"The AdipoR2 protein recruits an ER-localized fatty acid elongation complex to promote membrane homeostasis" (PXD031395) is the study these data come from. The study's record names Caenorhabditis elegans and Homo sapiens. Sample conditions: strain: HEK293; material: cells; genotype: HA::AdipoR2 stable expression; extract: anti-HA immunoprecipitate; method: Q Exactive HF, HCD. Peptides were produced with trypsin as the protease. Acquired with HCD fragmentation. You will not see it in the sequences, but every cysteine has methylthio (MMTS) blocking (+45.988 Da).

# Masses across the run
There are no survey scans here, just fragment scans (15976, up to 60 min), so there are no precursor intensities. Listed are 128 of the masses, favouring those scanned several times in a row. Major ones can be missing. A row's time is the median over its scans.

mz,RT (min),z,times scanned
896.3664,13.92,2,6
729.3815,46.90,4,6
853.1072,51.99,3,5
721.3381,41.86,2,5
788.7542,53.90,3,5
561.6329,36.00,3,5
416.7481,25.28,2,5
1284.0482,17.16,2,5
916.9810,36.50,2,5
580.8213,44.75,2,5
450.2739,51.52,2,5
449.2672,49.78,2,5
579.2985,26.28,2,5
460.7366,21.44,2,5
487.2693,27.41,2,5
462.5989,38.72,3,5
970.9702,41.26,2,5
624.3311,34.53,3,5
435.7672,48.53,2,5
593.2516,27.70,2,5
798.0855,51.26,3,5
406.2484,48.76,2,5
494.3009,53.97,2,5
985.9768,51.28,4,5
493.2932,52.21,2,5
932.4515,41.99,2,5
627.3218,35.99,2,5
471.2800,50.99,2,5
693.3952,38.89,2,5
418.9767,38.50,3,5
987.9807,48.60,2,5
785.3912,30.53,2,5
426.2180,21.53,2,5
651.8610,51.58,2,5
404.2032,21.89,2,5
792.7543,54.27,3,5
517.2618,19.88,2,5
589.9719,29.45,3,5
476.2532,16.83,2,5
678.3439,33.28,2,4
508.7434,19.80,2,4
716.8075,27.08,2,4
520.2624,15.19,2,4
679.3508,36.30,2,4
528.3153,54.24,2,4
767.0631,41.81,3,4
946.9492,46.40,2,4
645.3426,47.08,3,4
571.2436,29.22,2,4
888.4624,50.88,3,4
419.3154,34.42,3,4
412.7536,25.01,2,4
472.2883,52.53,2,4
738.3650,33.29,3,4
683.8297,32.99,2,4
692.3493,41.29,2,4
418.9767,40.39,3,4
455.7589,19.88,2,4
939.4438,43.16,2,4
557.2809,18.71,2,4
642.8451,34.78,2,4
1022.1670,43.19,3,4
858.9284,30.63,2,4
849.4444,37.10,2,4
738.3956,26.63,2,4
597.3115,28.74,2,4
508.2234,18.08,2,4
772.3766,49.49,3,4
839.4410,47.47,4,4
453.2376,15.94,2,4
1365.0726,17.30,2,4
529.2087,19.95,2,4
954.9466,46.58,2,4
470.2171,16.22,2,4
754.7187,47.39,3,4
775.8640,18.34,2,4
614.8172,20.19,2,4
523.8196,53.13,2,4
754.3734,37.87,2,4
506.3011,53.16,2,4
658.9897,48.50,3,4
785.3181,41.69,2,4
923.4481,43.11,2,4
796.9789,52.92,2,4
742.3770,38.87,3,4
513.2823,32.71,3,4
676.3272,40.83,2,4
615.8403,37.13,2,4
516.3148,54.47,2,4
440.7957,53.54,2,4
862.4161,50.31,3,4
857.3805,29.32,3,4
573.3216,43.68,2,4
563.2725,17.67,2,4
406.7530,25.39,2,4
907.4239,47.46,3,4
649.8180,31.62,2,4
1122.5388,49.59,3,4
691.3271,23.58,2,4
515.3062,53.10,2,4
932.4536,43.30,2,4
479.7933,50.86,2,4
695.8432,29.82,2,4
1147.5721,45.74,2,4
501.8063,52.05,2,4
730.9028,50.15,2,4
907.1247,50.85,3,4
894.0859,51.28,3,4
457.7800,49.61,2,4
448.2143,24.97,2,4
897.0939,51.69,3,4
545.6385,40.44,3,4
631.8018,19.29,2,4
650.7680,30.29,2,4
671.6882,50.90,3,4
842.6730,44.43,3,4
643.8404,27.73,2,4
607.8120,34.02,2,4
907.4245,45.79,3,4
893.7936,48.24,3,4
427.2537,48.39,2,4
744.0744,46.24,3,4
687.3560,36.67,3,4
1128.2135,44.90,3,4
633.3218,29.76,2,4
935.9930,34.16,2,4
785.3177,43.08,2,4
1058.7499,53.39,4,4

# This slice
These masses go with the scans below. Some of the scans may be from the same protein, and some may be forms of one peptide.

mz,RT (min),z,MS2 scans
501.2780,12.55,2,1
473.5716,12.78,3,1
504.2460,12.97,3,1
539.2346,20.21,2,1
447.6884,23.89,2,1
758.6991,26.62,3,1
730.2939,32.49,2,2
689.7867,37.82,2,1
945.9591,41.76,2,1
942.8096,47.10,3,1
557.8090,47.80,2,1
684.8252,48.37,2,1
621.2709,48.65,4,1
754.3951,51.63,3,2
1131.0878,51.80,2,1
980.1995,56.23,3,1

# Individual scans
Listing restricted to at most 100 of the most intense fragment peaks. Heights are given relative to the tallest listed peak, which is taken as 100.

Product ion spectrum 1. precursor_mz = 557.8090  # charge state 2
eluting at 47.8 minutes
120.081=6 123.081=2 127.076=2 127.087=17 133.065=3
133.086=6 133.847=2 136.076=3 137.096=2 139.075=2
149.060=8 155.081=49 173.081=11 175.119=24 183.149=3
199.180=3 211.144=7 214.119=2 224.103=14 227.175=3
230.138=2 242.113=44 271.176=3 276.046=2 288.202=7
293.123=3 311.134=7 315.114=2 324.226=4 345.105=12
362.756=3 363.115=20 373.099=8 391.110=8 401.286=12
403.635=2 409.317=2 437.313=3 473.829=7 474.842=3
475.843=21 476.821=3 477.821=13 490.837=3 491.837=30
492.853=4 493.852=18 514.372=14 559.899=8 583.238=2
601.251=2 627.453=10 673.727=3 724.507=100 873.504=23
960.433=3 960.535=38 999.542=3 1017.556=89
Fragment annotation: [(175.119, "y1 +R"), (288.202, "y2 +I"), (401.286, "y3 +L"), (514.372, "y4 +I"), (627.453, "y5 +I"), (724.507, "y6 +P"), (362.756, "y6++"), (873.504, "y7 +C"), (960.535, "y8 +S"), (1017.556, "y9 +G"), (155.081, "b2 +PG"), (242.113, "b3 +S"), (391.110, "b4 +C"), (601.251, "b6 +PI"), (271.176, "y2-NH3"), (999.542, "y9-H2O"), (224.103, "b3-H2O"), (373.099, "b4-H2O"), (583.238, "b6-H2O"), (127.087, "a2"), (214.119, "a3"), (363.115, "a4"), (183.149, "internal-PI-CO"), (199.180, "internal-II-CO"), (211.144, "internal-PI"), (227.175, "internal-II"), (324.226, "internal-PII"), (437.313, "internal-PIIL")]
Peptide call: PGSCPIILIR
Certainty: 99%
Alternatives: nothing close

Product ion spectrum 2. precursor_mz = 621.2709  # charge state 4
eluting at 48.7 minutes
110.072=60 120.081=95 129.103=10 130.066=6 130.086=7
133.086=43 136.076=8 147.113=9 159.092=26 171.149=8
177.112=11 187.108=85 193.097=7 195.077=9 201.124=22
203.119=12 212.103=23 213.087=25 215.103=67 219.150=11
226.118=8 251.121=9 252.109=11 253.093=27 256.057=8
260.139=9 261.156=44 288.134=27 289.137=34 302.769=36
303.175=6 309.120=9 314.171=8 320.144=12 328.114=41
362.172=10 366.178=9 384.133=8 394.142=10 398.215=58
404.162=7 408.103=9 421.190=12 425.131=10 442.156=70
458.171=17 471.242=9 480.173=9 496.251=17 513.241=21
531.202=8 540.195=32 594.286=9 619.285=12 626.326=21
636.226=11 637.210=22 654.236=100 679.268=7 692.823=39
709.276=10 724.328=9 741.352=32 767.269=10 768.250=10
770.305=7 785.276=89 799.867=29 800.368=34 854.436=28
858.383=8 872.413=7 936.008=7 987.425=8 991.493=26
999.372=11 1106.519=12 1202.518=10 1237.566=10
Fragment annotation: [(147.113, "y1 +K"), (261.156, "y2 +N"), (398.215, "y3 +H"), (513.241, "y4 +D"), (626.326, "y5 +I"), (741.352, "y6 +D"), (854.436, "y7 +L"), (991.493, "y8 +H"), (496.251, "y8++"), (1106.519, "y9 +D"), (1237.566, "y10 +M"), (619.285, "y10++"), (692.823, "y11++ +F"), (799.867, "y13++ +DV"), (212.103, "b2 +NP"), (442.156, "b4 +DD"), (654.236, "b6 +PD"), (785.276, "b7 +M"), (999.372, "b9 +VD"), (129.103, "y1-H2O"), (130.086, "y1-NH3"), (724.328, "y6-NH3"), (362.172, "y6-H2O++"), (195.077, "b2-NH3"), (309.120, "b3-H2O"), (425.131, "b4-NH3"), (636.226, "b6-H2O"), (637.210, "b6-NH3"), (767.269, "b7-H2O"), (768.250, "b7-NH3"), (187.108, "internal-VD-CO"), (213.087, "internal-PD"), (215.103, "internal-VD"), (252.109, "internal-HN"), (253.093, "internal-DH"), (314.171, "internal-VDV"), (328.114, "internal-PDD"), (366.178, "internal-DHL"), (384.133, "internal-MDH"), (394.142, "internal-FMD"), (531.202, "internal-FMDH"), (540.195, "internal-PDDPD"), (110.072, "H immonium"), (120.081, "F immonium"), (800.368, "y13++ 13C")]
Peptide call: NPDDPDMVDVFMDHLDIDHNK
Certainty: 98%
Alternatives: nothing close

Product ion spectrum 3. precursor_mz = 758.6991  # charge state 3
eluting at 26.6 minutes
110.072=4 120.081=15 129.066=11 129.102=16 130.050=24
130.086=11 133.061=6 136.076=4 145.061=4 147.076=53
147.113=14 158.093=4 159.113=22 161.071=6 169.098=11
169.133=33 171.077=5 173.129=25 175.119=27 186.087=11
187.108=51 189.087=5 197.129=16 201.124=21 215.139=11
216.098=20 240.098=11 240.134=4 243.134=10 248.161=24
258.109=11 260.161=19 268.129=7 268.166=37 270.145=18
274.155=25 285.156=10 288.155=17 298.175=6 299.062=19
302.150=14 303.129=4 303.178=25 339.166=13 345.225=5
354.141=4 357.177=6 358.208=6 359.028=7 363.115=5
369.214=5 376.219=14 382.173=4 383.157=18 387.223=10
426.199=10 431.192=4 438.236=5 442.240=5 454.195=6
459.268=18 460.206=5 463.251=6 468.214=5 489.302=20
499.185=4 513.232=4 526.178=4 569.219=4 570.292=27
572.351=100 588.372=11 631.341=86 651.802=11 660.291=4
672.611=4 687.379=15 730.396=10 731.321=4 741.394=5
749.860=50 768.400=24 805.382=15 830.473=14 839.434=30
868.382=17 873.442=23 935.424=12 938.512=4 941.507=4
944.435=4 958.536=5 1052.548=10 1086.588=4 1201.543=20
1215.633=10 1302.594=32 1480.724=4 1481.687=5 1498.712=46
Fragment annotation: [(147.113, "y1 +K"), (248.161, "y2 +T"), (463.251, "y4 +TN"), (631.341, "y6 +PA"), (768.400, "y7 +H"), (839.434, "y8 +A"), (938.512, "y9 +V"), (1052.548, "y10 +N"), (1201.543, "y11 +C"), (1302.594, "y12 +T"), (651.802, "y12++"), (1498.712, "y14 +PV"), (749.860, "y14++"), (944.435, "y18++"), (187.108, "b2 +VS"), (387.223, "b4 +VT"), (129.102, "y1-H2O"), (130.086, "y1-NH3"), (1481.687, "y14-NH3"), (805.382, "y15-NH3++"), (935.424, "y18-H2O++"), (169.098, "b2-H2O"), (268.166, "b3-H2O"), (369.214, "b4-H2O"), (159.113, "a2"), (270.145, "internal-PAT"), (285.156, "internal-NVA"), (288.155, "internal-SVT"), (298.175, "internal-PVT"), (303.129, "internal-SSQ"), (363.115, "internal-CNV"), (110.072, "H immonium")]
Peptide call: VSVTSSSQPVTCNVAHPATNTK
Certainty: 99%
Alternatives: nothing close

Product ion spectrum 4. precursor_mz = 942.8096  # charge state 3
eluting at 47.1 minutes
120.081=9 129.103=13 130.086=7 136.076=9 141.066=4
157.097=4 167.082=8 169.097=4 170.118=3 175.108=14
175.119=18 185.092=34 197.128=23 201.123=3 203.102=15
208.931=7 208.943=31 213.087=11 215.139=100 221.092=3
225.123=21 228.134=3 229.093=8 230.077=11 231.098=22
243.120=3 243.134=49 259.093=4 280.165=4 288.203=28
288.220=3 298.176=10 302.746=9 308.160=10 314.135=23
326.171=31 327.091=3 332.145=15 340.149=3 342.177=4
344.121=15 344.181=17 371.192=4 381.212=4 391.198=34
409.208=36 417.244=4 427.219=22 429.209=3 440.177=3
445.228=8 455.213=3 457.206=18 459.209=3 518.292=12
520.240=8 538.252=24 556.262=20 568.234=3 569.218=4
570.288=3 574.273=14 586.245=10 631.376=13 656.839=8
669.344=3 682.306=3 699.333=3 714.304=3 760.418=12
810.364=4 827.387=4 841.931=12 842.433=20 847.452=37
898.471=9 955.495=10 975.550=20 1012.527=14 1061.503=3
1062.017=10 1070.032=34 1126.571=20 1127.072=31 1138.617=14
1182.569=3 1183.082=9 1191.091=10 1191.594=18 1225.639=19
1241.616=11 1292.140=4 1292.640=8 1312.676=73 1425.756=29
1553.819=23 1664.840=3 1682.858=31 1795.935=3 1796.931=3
Fragment annotation: no ion series assigned
Peptide call: no confident match

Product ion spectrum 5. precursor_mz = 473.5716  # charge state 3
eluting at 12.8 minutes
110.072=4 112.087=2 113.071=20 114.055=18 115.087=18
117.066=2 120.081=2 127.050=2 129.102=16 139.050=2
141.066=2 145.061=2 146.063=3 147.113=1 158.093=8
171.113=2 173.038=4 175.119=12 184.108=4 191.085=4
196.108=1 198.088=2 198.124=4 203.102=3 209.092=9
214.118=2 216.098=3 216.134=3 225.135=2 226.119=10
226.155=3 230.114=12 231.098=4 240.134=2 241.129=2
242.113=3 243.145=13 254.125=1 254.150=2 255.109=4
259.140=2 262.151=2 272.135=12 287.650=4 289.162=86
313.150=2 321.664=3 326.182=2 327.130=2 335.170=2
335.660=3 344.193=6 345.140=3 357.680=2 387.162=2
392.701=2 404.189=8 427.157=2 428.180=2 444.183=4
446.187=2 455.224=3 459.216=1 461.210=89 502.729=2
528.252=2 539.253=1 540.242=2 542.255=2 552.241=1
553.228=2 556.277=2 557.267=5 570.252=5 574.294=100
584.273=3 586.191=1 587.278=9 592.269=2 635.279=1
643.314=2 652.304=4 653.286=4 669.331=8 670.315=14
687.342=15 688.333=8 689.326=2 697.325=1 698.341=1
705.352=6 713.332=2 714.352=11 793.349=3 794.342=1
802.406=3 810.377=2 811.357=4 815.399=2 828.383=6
Fragment annotation: [(175.119, "y1 +R"), (289.162, "y2 +N"), (404.189, "y3 +D"), (461.210, "y4 +G"), (574.294, "y5 +L"), (287.650, "y5++"), (243.145, "b2 +NK"), (344.193, "b3 +T"), (158.093, "y1-NH3"), (272.135, "y2-NH3"), (387.162, "y3-NH3"), (444.183, "y4-NH3"), (557.267, "y5-NH3"), (225.135, "b2-H2O"), (226.119, "b2-NH3"), (113.071, "b2-H2O++"), (326.182, "b3-H2O"), (455.224, "b4-H2O"), (570.252, "b5-H2O"), (828.383, "b7-NH3"), (171.113, "internal-LG"), (203.102, "internal-TE-CO"), (231.098, "internal-TE"), (112.087, "R-NH3 immonium")]
Peptide call: NKTEN[Deamidated]TRLGDNR
Certainty: 55%
Alternatives: NKTENTRLGDNR with an M+1 precursor, probability 35%

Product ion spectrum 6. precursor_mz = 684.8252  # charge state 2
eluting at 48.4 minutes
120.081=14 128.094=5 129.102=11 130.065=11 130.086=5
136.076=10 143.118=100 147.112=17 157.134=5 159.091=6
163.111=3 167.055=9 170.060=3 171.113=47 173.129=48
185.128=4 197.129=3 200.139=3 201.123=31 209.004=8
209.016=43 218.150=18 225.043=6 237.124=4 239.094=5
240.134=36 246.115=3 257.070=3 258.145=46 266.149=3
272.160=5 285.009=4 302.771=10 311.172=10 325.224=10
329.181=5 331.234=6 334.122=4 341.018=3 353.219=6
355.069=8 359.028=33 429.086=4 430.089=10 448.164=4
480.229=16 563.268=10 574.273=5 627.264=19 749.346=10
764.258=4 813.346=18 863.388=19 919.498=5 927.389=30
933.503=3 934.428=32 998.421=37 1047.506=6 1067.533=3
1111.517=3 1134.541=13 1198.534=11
Fragment annotation: [(147.112, "y1 +K"), (218.150, "y2 +A"), (331.234, "y3 +L"), (480.229, "y4 +C"), (627.264, "y5 +M[Oxidation]"), (813.346, "y6 +W"), (927.389, "y7 +N"), (998.421, "y8 +A"), (1111.517, "y9 +L"), (1198.534, "y10 +S"), (171.113, "b2 +GI"), (258.145, "b3 +S"), (129.102, "y1-H2O"), (130.086, "y1-NH3"), (200.139, "y2-H2O"), (201.123, "y2-NH3"), (563.268, "y5-CH4SO"), (749.346, "y6-CH4SO"), (863.388, "y7-CH4SO"), (934.428, "y8-CH4SO"), (1047.506, "y9-CH4SO"), (1134.541, "y10-CH4SO"), (240.134, "b3-H2O"), (353.219, "b4-H2O"), (143.118, "a2"), (157.134, "internal-LA-CO"), (185.128, "internal-LA"), (272.160, "internal-SLA"), (334.122, "internal-WM[Oxidation]"), (448.164, "internal-NWM[Oxidation]"), (159.091, "W immonium")]
Peptide call: GISLANWM[Oxidation]CLAK
Certainty: 99%
Alternatives: nothing close

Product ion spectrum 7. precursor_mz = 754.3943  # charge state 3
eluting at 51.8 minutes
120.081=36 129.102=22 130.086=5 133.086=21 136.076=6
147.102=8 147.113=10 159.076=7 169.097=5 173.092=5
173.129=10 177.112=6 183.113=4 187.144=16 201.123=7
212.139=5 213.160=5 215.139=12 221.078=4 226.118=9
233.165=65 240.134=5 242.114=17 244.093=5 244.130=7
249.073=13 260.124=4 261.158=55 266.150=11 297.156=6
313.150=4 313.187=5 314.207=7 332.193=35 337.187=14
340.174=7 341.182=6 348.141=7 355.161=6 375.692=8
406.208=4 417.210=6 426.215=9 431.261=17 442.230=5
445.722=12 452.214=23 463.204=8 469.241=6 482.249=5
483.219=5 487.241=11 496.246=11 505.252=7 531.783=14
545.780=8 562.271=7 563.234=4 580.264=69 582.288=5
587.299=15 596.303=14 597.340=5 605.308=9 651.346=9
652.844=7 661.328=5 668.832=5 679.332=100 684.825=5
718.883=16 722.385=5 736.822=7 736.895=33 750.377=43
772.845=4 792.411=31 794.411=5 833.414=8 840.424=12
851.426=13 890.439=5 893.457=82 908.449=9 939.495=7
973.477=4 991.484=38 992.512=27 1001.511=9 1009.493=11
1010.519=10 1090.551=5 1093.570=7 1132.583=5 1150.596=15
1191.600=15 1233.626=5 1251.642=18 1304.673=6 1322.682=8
Fragment annotation: [(147.113, "y1 +K"), (332.193, "y3 +AN"), (431.261, "y4 +V"), (679.332, "y6 +VC"), (792.411, "y7 +I"), (893.457, "y8 +T"), (1093.570, "y10 +TV"), (1150.596, "y11 +G"), (1251.642, "y12 +T"), (1322.682, "y13 +A"), (261.158, "b2 +IF"), (597.340, "b6"), (840.424, "b8 +DQ"), (939.495, "b9 +V"), (129.102, "y1-H2O"), (130.086, "y1-NH3"), (244.130, "y2-NH3"), (563.234, "y5-NH3"), (1132.583, "y11-H2O"), (1233.626, "y12-H2O"), (1304.673, "y13-H2O"), (652.844, "y13-H2O++"), (233.165, "a2"), (159.076, "internal-TG"), (169.097, "internal-PA"), (173.092, "internal-AT"), (173.129, "internal-TV-CO"), (183.113, "internal-TV-H2O"), (187.144, "internal-TI-CO"), (201.123, "internal-TV"), (213.160, "internal-IV"), (215.139, "internal-TI"), (221.078, "internal-VC-CO"), (240.134, "internal-PAA"), (242.114, "internal-TGT-H2O"), (244.093, "internal-DQ"), (249.073, "internal-VC"), (260.124, "internal-TGT"), (266.150, "internal-PPA"), (314.207, "internal-VTI"), (337.187, "internal-PPAA"), (348.141, "internal-VCV"), (355.161, "internal-PAAD"), (452.214, "internal-PPAAD"), (463.204, "internal-TIVC"), (483.219, "internal-PAADQ"), (582.288, "internal-PAADQV"), (120.081, "F immonium")]
Peptide call: IFPPAADQVATGTVTIVCVANK
Certainty: 99%
Alternatives: nothing close

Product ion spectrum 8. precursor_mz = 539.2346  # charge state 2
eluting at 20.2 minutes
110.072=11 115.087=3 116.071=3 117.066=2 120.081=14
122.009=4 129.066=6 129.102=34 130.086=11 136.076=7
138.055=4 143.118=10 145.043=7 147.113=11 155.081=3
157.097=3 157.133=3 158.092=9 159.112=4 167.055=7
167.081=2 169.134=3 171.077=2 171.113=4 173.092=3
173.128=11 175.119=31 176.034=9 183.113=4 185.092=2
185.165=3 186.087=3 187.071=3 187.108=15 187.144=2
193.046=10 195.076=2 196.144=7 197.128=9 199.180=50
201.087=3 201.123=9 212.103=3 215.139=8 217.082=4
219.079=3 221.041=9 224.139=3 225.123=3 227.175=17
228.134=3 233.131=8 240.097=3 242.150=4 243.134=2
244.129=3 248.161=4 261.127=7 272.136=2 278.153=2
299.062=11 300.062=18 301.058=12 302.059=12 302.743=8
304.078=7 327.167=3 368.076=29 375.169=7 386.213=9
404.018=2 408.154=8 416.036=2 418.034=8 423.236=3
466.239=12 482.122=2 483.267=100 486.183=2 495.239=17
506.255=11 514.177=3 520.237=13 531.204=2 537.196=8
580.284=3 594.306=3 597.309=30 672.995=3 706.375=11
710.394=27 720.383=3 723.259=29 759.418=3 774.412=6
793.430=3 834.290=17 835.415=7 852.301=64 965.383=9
Fragment annotation: [(175.119, "y1 +R"), (386.213, "y3 +PN"), (483.267, "y4 +P"), (597.309, "y5 +N"), (710.394, "y6 +L"), (221.041, "b2 +CA"), (368.076, "b3 +M[Oxidation]"), (158.092, "y1-NH3"), (272.136, "y2-NH3"), (466.239, "y4-NH3"), (580.284, "y5-NH3"), (793.430, "y7-CH4SO"), (304.078, "b3-CH4SO"), (531.204, "b5-CH4SO"), (122.009, "a1"), (193.046, "a2"), (375.169, "internal-M[Oxidation]LN")]
Peptide call: CAM[Oxidation]LNPPNR
Certainty: 99%
Alternatives: nothing close

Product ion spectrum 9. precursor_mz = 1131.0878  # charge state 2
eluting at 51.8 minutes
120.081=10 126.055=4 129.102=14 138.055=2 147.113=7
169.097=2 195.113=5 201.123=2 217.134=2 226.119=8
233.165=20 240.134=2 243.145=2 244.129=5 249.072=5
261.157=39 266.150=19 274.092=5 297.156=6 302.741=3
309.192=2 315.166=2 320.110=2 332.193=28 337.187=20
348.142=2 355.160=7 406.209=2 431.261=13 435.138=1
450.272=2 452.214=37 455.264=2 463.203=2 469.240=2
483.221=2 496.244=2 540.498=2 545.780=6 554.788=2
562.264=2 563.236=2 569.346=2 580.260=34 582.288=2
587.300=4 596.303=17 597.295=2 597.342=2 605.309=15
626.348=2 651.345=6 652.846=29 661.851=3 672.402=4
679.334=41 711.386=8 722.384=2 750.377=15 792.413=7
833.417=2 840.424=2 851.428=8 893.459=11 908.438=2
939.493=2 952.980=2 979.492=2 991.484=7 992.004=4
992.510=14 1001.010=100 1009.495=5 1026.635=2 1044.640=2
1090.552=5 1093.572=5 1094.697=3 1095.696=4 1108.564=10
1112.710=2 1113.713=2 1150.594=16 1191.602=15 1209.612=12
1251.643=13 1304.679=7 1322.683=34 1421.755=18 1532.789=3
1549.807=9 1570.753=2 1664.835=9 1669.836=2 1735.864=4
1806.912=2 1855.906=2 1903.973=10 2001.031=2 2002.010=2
The same neutral mass as scan 7, in a different charge state and at about the same time. The peaks in common include that scan's y4, y6, y7, y8, y10, y11, y12 and y13.
Fragment annotation: [(147.113, "y1 +K"), (332.193, "y3 +AN"), (431.261, "y4 +V"), (580.260, "y5 +C"), (679.334, "y6 +V"), (792.413, "y7 +I"), (893.459, "y8 +T"), (1093.572, "y10 +TV"), (1150.594, "y11 +G"), (1251.643, "y12 +T"), (1322.683, "y13 +A"), (661.851, "y13++"), (1421.755, "y14 +V"), (711.386, "y14++"), (1549.807, "y15 +Q"), (1664.835, "y16 +D"), (1735.864, "y17 +A"), (1806.912, "y18 +A"), (1903.973, "y19 +P"), (1001.010, "y20++ +P"), (261.157, "b2 +IF"), (455.264, "b4 +PP"), (597.342, "b6 +AA"), (840.424, "b8 +DQ"), (939.493, "b9 +V"), (2001.031, "b20"), (129.102, "y1-H2O"), (244.129, "y2-NH3"), (315.166, "y3-NH3"), (563.236, "y5-NH3"), (1304.679, "y13-H2O"), (652.846, "y13-H2O++"), (1532.789, "y15-NH3"), (992.004, "y20-H2O++"), (243.145, "b2-H2O"), (233.165, "a2"), (569.346, "a6"), (169.097, "internal-PA"), (195.113, "internal-PP"), (201.123, "internal-TV"), (240.134, "internal-PAA"), (249.072, "internal-VC"), (266.150, "internal-PPA"), (320.110, "internal-CVA"), (337.187, "internal-PPAA"), (348.142, "internal-VCV"), (355.160, "internal-PAAD"), (452.214, "internal-PPAAD"), (463.203, "internal-TIVC"), (483.221, "internal-PAADQ"), (582.288, "internal-PAADQV"), (120.081, "F immonium")]
Peptide call: IFPPAADQVATGTVTIVCVANK
Certainty: 99%
Alternatives: nothing close

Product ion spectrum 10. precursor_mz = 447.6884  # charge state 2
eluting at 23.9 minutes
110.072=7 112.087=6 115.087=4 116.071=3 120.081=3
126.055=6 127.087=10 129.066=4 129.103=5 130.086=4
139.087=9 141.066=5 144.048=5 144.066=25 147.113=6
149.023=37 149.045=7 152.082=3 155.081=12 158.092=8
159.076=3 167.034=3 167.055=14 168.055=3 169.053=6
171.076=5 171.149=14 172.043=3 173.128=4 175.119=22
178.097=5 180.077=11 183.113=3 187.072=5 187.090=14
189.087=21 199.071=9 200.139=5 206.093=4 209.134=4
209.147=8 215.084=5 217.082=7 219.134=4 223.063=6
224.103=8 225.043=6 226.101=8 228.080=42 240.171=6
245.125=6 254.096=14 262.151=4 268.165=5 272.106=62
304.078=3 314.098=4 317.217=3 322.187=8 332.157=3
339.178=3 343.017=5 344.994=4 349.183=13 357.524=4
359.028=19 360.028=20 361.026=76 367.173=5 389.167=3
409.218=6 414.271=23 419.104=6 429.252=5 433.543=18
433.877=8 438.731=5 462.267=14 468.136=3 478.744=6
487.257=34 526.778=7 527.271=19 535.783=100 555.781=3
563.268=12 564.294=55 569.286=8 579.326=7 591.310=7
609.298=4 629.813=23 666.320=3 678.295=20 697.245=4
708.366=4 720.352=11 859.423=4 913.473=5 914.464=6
Fragment annotation: [(147.113, "y1 +K"), (317.217, "y3 +GI"), (414.271, "y4 +P"), (563.268, "y5 +C"), (678.295, "y6 +D"), (217.082, "b2 +DT"), (129.103, "y1-H2O"), (130.086, "y1-NH3"), (199.071, "b2-H2O"), (314.098, "b3-H2O"), (189.087, "a2")]
Peptide call: DTDCPGIK
Certainty: 90%
Alternatives: nothing close

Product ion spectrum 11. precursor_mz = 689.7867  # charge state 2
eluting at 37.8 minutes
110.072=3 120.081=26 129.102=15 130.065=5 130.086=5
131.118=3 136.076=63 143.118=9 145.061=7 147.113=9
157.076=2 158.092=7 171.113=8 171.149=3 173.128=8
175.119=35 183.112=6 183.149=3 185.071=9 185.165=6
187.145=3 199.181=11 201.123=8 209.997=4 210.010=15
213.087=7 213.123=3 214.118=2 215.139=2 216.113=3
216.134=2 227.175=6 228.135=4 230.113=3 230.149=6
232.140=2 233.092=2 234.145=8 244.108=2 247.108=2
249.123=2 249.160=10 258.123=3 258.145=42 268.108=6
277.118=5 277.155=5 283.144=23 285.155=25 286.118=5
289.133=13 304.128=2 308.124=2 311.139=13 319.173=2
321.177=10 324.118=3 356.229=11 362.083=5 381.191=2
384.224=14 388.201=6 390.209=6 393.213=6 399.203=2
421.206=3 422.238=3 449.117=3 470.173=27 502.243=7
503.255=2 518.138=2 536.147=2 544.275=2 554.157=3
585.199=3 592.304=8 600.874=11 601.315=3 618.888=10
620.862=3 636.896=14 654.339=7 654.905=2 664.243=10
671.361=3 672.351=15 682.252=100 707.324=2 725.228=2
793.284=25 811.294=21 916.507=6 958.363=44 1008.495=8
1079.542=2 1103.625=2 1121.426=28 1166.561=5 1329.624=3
Fragment annotation: [(147.113, "y1 +K"), (234.145, "y2 +S"), (321.177, "y3 +S"), (470.173, "y4 +C"), (585.199, "y5 +D"), (682.252, "y6 +P"), (811.294, "y7 +E"), (958.363, "y8 +F"), (1121.426, "y9 +Y"), (145.061, "b2 +SG"), (258.145, "b3 +I"), (421.206, "b4 +Y"), (129.102, "y1-H2O"), (130.086, "y1-NH3"), (216.134, "y2-H2O"), (664.243, "y6-H2O"), (793.284, "y7-H2O"), (230.149, "a3"), (393.213, "a4"), (143.118, "internal-GI-CO"), (171.113, "internal-GI"), (213.087, "internal-PD"), (249.123, "internal-FE-CO"), (249.160, "internal-IY-CO"), (277.118, "internal-FE"), (277.155, "internal-IY"), (283.144, "internal-YF-CO"), (311.139, "internal-YF"), (362.083, "internal-PDC"), (449.117, "internal-PDCS"), (536.147, "internal-PDCSS"), (120.081, "F immonium"), (136.076, "Y immonium")]
Peptide call: SGIYFEPDCSSK
Certainty: 99%
Alternatives: nothing close

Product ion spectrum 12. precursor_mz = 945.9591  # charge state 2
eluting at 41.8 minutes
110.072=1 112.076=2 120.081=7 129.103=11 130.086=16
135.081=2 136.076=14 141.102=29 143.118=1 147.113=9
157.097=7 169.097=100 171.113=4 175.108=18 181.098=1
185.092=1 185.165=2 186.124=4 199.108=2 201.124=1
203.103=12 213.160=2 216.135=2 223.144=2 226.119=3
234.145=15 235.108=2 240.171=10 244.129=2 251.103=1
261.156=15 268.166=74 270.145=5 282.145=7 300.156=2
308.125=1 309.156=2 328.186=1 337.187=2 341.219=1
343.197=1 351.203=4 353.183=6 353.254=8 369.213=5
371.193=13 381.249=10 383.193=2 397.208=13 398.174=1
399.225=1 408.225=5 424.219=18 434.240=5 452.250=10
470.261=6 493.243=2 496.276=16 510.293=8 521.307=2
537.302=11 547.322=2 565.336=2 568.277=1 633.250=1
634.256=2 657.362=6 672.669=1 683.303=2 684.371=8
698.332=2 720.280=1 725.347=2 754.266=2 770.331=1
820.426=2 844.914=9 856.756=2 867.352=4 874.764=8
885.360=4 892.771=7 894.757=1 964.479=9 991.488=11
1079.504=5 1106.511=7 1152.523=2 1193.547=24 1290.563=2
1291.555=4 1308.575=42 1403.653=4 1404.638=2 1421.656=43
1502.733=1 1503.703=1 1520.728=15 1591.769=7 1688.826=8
Fragment annotation: [(147.113, "y1 +K"), (261.156, "y2 +N"), (424.219, "y3 +Y"), (537.302, "y4 +L"), (684.371, "y5 +F"), (991.488, "y8 +GSY"), (1106.511, "y9 +D"), (1193.547, "y10 +S"), (1308.575, "y11 +D"), (1421.656, "y12 +L"), (1520.728, "y13 +V"), (1591.769, "y14 +A"), (1688.826, "y15 +P"), (844.914, "y15++"), (203.103, "b2 +TT"), (300.156, "b3 +P"), (371.193, "b4 +A"), (470.261, "b5 +V"), (129.103, "y1-H2O"), (130.086, "y1-NH3"), (244.129, "y2-NH3"), (1290.563, "y11-H2O"), (1291.555, "y11-NH3"), (1403.653, "y12-H2O"), (1404.638, "y12-NH3"), (1503.703, "y13-NH3"), (185.092, "b2-H2O"), (282.145, "b3-H2O"), (353.183, "b4-H2O"), (452.250, "b5-H2O"), (565.336, "b6-H2O"), (175.108, "a2"), (343.197, "a4"), (141.102, "internal-PA-CO"), (143.118, "internal-AV-CO"), (169.097, "internal-PA"), (171.113, "internal-AV"), (181.098, "internal-TP-H2O"), (185.165, "internal-VL-CO"), (199.108, "internal-TP"), (213.160, "internal-VL"), (251.103, "internal-SY"), (268.166, "internal-PAV"), (270.145, "internal-TPA"), (308.125, "internal-GSY"), (328.186, "internal-VLD"), (369.213, "internal-TPAV"), (381.249, "internal-PAVL"), (398.174, "internal-SYF"), (399.225, "internal-AVLD"), (496.276, "internal-PAVLD"), (120.081, "F immonium"), (136.076, "Y immonium")]
Peptide call: TTPAVLDSDGSYFLYNK
Certainty: 99%
Alternatives: nothing close

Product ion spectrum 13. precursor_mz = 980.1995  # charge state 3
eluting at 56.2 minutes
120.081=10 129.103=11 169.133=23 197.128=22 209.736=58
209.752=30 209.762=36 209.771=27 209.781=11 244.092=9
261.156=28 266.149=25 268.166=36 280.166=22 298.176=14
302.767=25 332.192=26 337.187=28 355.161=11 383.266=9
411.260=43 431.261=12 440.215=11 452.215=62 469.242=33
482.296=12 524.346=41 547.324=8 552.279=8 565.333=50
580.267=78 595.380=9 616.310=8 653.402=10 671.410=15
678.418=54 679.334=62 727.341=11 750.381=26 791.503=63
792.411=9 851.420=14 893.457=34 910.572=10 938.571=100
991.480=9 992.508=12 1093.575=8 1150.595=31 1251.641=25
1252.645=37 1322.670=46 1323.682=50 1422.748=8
Relative to scan 7, the neutral mass is about 677.42 Da heavier. The peaks in common include scan 7's y3, y4, y7, y8, y10, y11, y12 and y13. Shifted by that mass: that scan's b2 to 938.571 (b9 here).
Fragment annotation: [(261.156, "y2 +NK"), (332.192, "y3 +A"), (431.261, "y4 +V"), (792.411, "y7 +IVC"), (893.457, "y8 +T"), (1093.575, "y10 +TV"), (1150.595, "y11 +G"), (1251.641, "y12 +T"), (1322.670, "y13 +A"), (197.128, "b2 +PV"), (268.166, "b3 +A"), (565.333, "b6 +PTV"), (678.418, "b7 +L"), (791.503, "b8 +I"), (938.571, "b9 +F"), (129.103, "y1-H2O"), (547.324, "b6-H2O"), (169.133, "a2"), (910.572, "a9"), (244.092, "internal-DQ"), (266.149, "internal-PPA"), (280.166, "internal-PTV-H2O"), (298.176, "internal-PTV"), (337.187, "internal-PPAA"), (355.161, "internal-PAAD"), (411.260, "internal-PTVL"), (452.215, "internal-PPAAD"), (524.346, "internal-PTVLI"), (671.410, "internal-PTVLIF"), (120.081, "F immonium"), (1252.645, "y12 13C"), (1323.682, "y13 13C")]
Peptide call: PVAPTVLIFPPAADQVATGTVTIVCVANK
Certainty: 99%
Alternatives: nothing close

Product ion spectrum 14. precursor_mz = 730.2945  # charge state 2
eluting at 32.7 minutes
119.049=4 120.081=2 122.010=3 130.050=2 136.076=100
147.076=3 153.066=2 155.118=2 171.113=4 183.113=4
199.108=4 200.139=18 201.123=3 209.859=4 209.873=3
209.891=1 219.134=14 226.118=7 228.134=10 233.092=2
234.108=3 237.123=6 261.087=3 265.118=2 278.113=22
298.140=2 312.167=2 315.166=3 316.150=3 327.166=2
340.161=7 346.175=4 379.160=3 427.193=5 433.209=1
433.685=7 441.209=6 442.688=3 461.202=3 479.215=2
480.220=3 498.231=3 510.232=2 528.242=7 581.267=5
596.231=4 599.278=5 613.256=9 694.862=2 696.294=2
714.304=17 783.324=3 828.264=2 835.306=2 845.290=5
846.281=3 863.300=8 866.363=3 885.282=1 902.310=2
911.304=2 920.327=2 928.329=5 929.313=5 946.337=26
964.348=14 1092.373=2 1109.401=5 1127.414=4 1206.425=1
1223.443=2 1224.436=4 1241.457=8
Fragment annotation: [(219.134, "y2 +LS"), (199.108, "b2 +TP"), (327.166, "b3 +Q"), (441.209, "b4 +N"), (528.242, "b5 +S"), (599.278, "b6 +A"), (714.304, "b7 +D"), (863.300, "b8 +C"), (964.348, "b9 +T"), (1127.414, "b10 +Y"), (1241.457, "b11 +N"), (201.123, "y2-H2O"), (315.166, "y3-H2O"), (316.150, "y3-NH3"), (479.215, "y4-NH3"), (510.232, "b5-H2O"), (581.267, "b6-H2O"), (696.294, "b7-H2O"), (845.290, "b8-H2O"), (846.281, "b8-NH3"), (946.337, "b9-H2O"), (1109.401, "b10-H2O"), (1223.443, "b11-H2O"), (1224.436, "b11-NH3"), (171.113, "a2"), (835.306, "a8"), (200.139, "internal-NL-CO"), (226.118, "internal-PQ"), (228.134, "internal-NL"), (237.123, "internal-TY-CO"), (265.118, "internal-TY"), (278.113, "internal-YN"), (340.161, "internal-PQN"), (379.160, "internal-TYN"), (427.193, "internal-PQNS"), (498.231, "internal-PQNSA"), (613.256, "internal-PQNSAD"), (136.076, "Y immonium")]
Peptide call: TPQNSADCTYNLS
Certainty: 99%
Alternatives: nothing close

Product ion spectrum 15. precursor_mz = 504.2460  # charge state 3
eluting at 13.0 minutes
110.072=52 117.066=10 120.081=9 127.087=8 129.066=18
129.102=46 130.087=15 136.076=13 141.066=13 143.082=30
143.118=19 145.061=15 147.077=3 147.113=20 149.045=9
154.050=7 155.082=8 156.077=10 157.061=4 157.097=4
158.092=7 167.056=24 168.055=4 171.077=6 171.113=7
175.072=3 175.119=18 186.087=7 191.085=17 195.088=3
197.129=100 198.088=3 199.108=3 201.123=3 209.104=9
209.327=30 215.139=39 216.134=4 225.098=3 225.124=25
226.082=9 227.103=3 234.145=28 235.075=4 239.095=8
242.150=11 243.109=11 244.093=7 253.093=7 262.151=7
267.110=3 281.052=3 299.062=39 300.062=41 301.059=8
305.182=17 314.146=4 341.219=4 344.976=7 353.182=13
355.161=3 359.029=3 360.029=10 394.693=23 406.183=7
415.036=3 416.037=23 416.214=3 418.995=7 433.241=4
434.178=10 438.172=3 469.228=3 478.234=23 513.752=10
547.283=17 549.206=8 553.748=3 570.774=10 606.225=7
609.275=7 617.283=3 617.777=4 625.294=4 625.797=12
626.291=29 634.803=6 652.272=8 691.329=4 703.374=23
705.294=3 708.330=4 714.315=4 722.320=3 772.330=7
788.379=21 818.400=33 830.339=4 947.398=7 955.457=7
Fragment annotation: [(147.113, "y1 +K"), (234.145, "y2 +S"), (305.182, "y3 +A"), (433.241, "y4 +Q"), (547.283, "y5 +N"), (703.374, "y7 +GV"), (818.400, "y8 +N[Deamidated]"), (955.457, "y9 +H"), (478.234, "y9++"), (513.752, "y10++ +A"), (570.774, "y11++ +N"), (634.803, "y12++ +Q"), (129.102, "y1-H2O"), (130.087, "y1-NH3"), (216.134, "y2-H2O"), (416.214, "y4-NH3"), (469.228, "y9-H2O++"), (625.797, "y12-H2O++"), (626.291, "y12-NH3++"), (225.124, "b2-H2O"), (353.182, "b3-H2O"), (215.139, "a2"), (314.146, "internal-QNA"), (438.172, "internal-NAHN[Deamidated]"), (110.072, "H immonium")]
Peptide call: ELQNAHN[Deamidated]GVNQASK
Certainty: 99%
Alternatives: nothing close

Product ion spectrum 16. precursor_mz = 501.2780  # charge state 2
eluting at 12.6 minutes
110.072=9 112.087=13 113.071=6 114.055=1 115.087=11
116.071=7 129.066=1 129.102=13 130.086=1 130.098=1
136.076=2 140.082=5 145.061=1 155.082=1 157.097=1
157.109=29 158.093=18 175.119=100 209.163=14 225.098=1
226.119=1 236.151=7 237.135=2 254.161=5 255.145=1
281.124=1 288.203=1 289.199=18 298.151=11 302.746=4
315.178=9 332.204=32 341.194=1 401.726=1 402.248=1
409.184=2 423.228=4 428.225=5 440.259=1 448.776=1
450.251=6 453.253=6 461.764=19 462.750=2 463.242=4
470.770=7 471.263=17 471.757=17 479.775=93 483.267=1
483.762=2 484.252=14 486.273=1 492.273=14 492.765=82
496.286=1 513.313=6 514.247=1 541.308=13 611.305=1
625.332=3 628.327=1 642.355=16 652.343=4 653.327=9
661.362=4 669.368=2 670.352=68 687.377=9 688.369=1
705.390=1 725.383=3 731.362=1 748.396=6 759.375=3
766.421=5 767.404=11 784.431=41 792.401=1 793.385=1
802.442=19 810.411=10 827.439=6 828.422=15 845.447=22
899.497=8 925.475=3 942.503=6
Fragment annotation: [(175.119, "y1 +R"), (332.204, "y2 +R[Deamidated]"), (661.362, "y5 +SLE"), (748.396, "y6 +S"), (845.447, "y7 +P"), (423.228, "y7++"), (254.161, "b2 +RP"), (341.194, "b3 +S"), (428.225, "b4 +S"), (541.308, "b5 +L"), (670.352, "b6 +E"), (827.439, "b7 +R[Deamidated]"), (157.109, "y1-H2O"), (158.093, "y1-NH3"), (315.178, "y2-NH3"), (731.362, "y6-NH3"), (828.422, "y7-NH3"), (236.151, "b2-H2O"), (237.135, "b2-NH3"), (652.343, "b6-H2O"), (653.327, "b6-NH3"), (810.411, "b7-NH3"), (513.313, "a5"), (642.355, "a6"), (492.273, "precursor-H2O++"), (492.765, "precursor-NH3++"), (514.247, "internal-PSSLE"), (112.087, "R-NH3 immonium")]
Peptide call: RPSSLER[Deamidated]R
Certainty: 90%
Alternatives: nothing close

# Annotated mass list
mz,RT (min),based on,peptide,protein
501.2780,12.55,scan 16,RPSSLER[Deamidated]R,"FLG, a contaminant"
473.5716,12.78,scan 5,NKTEN[Deamidated]TRLGDNR (uncertain),"FLG, a contaminant"
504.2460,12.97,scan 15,ELQNAHN[Deamidated]GVNQASK,SBSN
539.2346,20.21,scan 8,CAM[Oxidation]LNPPNR,PI3
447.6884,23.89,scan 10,DTDCPGIK,PI3
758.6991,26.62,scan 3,VSVTSSSQPVTCNVAHPATNTK,-
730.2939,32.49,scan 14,TPQNSADCTYNLS,-
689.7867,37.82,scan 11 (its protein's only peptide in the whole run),SGIYFEPDCSSK,CTSV (rests on one peptide)
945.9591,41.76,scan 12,TTPAVLDSDGSYFLYNK,-
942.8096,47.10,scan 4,unlabelled,-
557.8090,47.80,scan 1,PGSCPIILIR,PI3
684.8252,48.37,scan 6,GISLANWM[Oxidation]CLAK,LYZ
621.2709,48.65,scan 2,NPDDPDMVDVFMDHLDIDHNK,"FLG, a contaminant"
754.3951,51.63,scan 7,IFPPAADQVATGTVTIVCVANK,-
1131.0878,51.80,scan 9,IFPPAADQVATGTVTIVCVANK,-
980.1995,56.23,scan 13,PVAPTVLIFPPAADQVATGTVTIVCVANK,-

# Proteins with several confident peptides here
- Scans 1, 8 and 10: 3 peptides of Elafin (PI3, P19957). These scans cover residues 73-91 and 95-102 of its 117 residues.
- Scans 2, 5 and 16: 3 peptides of Filaggrin (FLG, P20930), a common contaminant. These scans cover residues 47-67, 124-131 and 186-197 of its 4061 residues.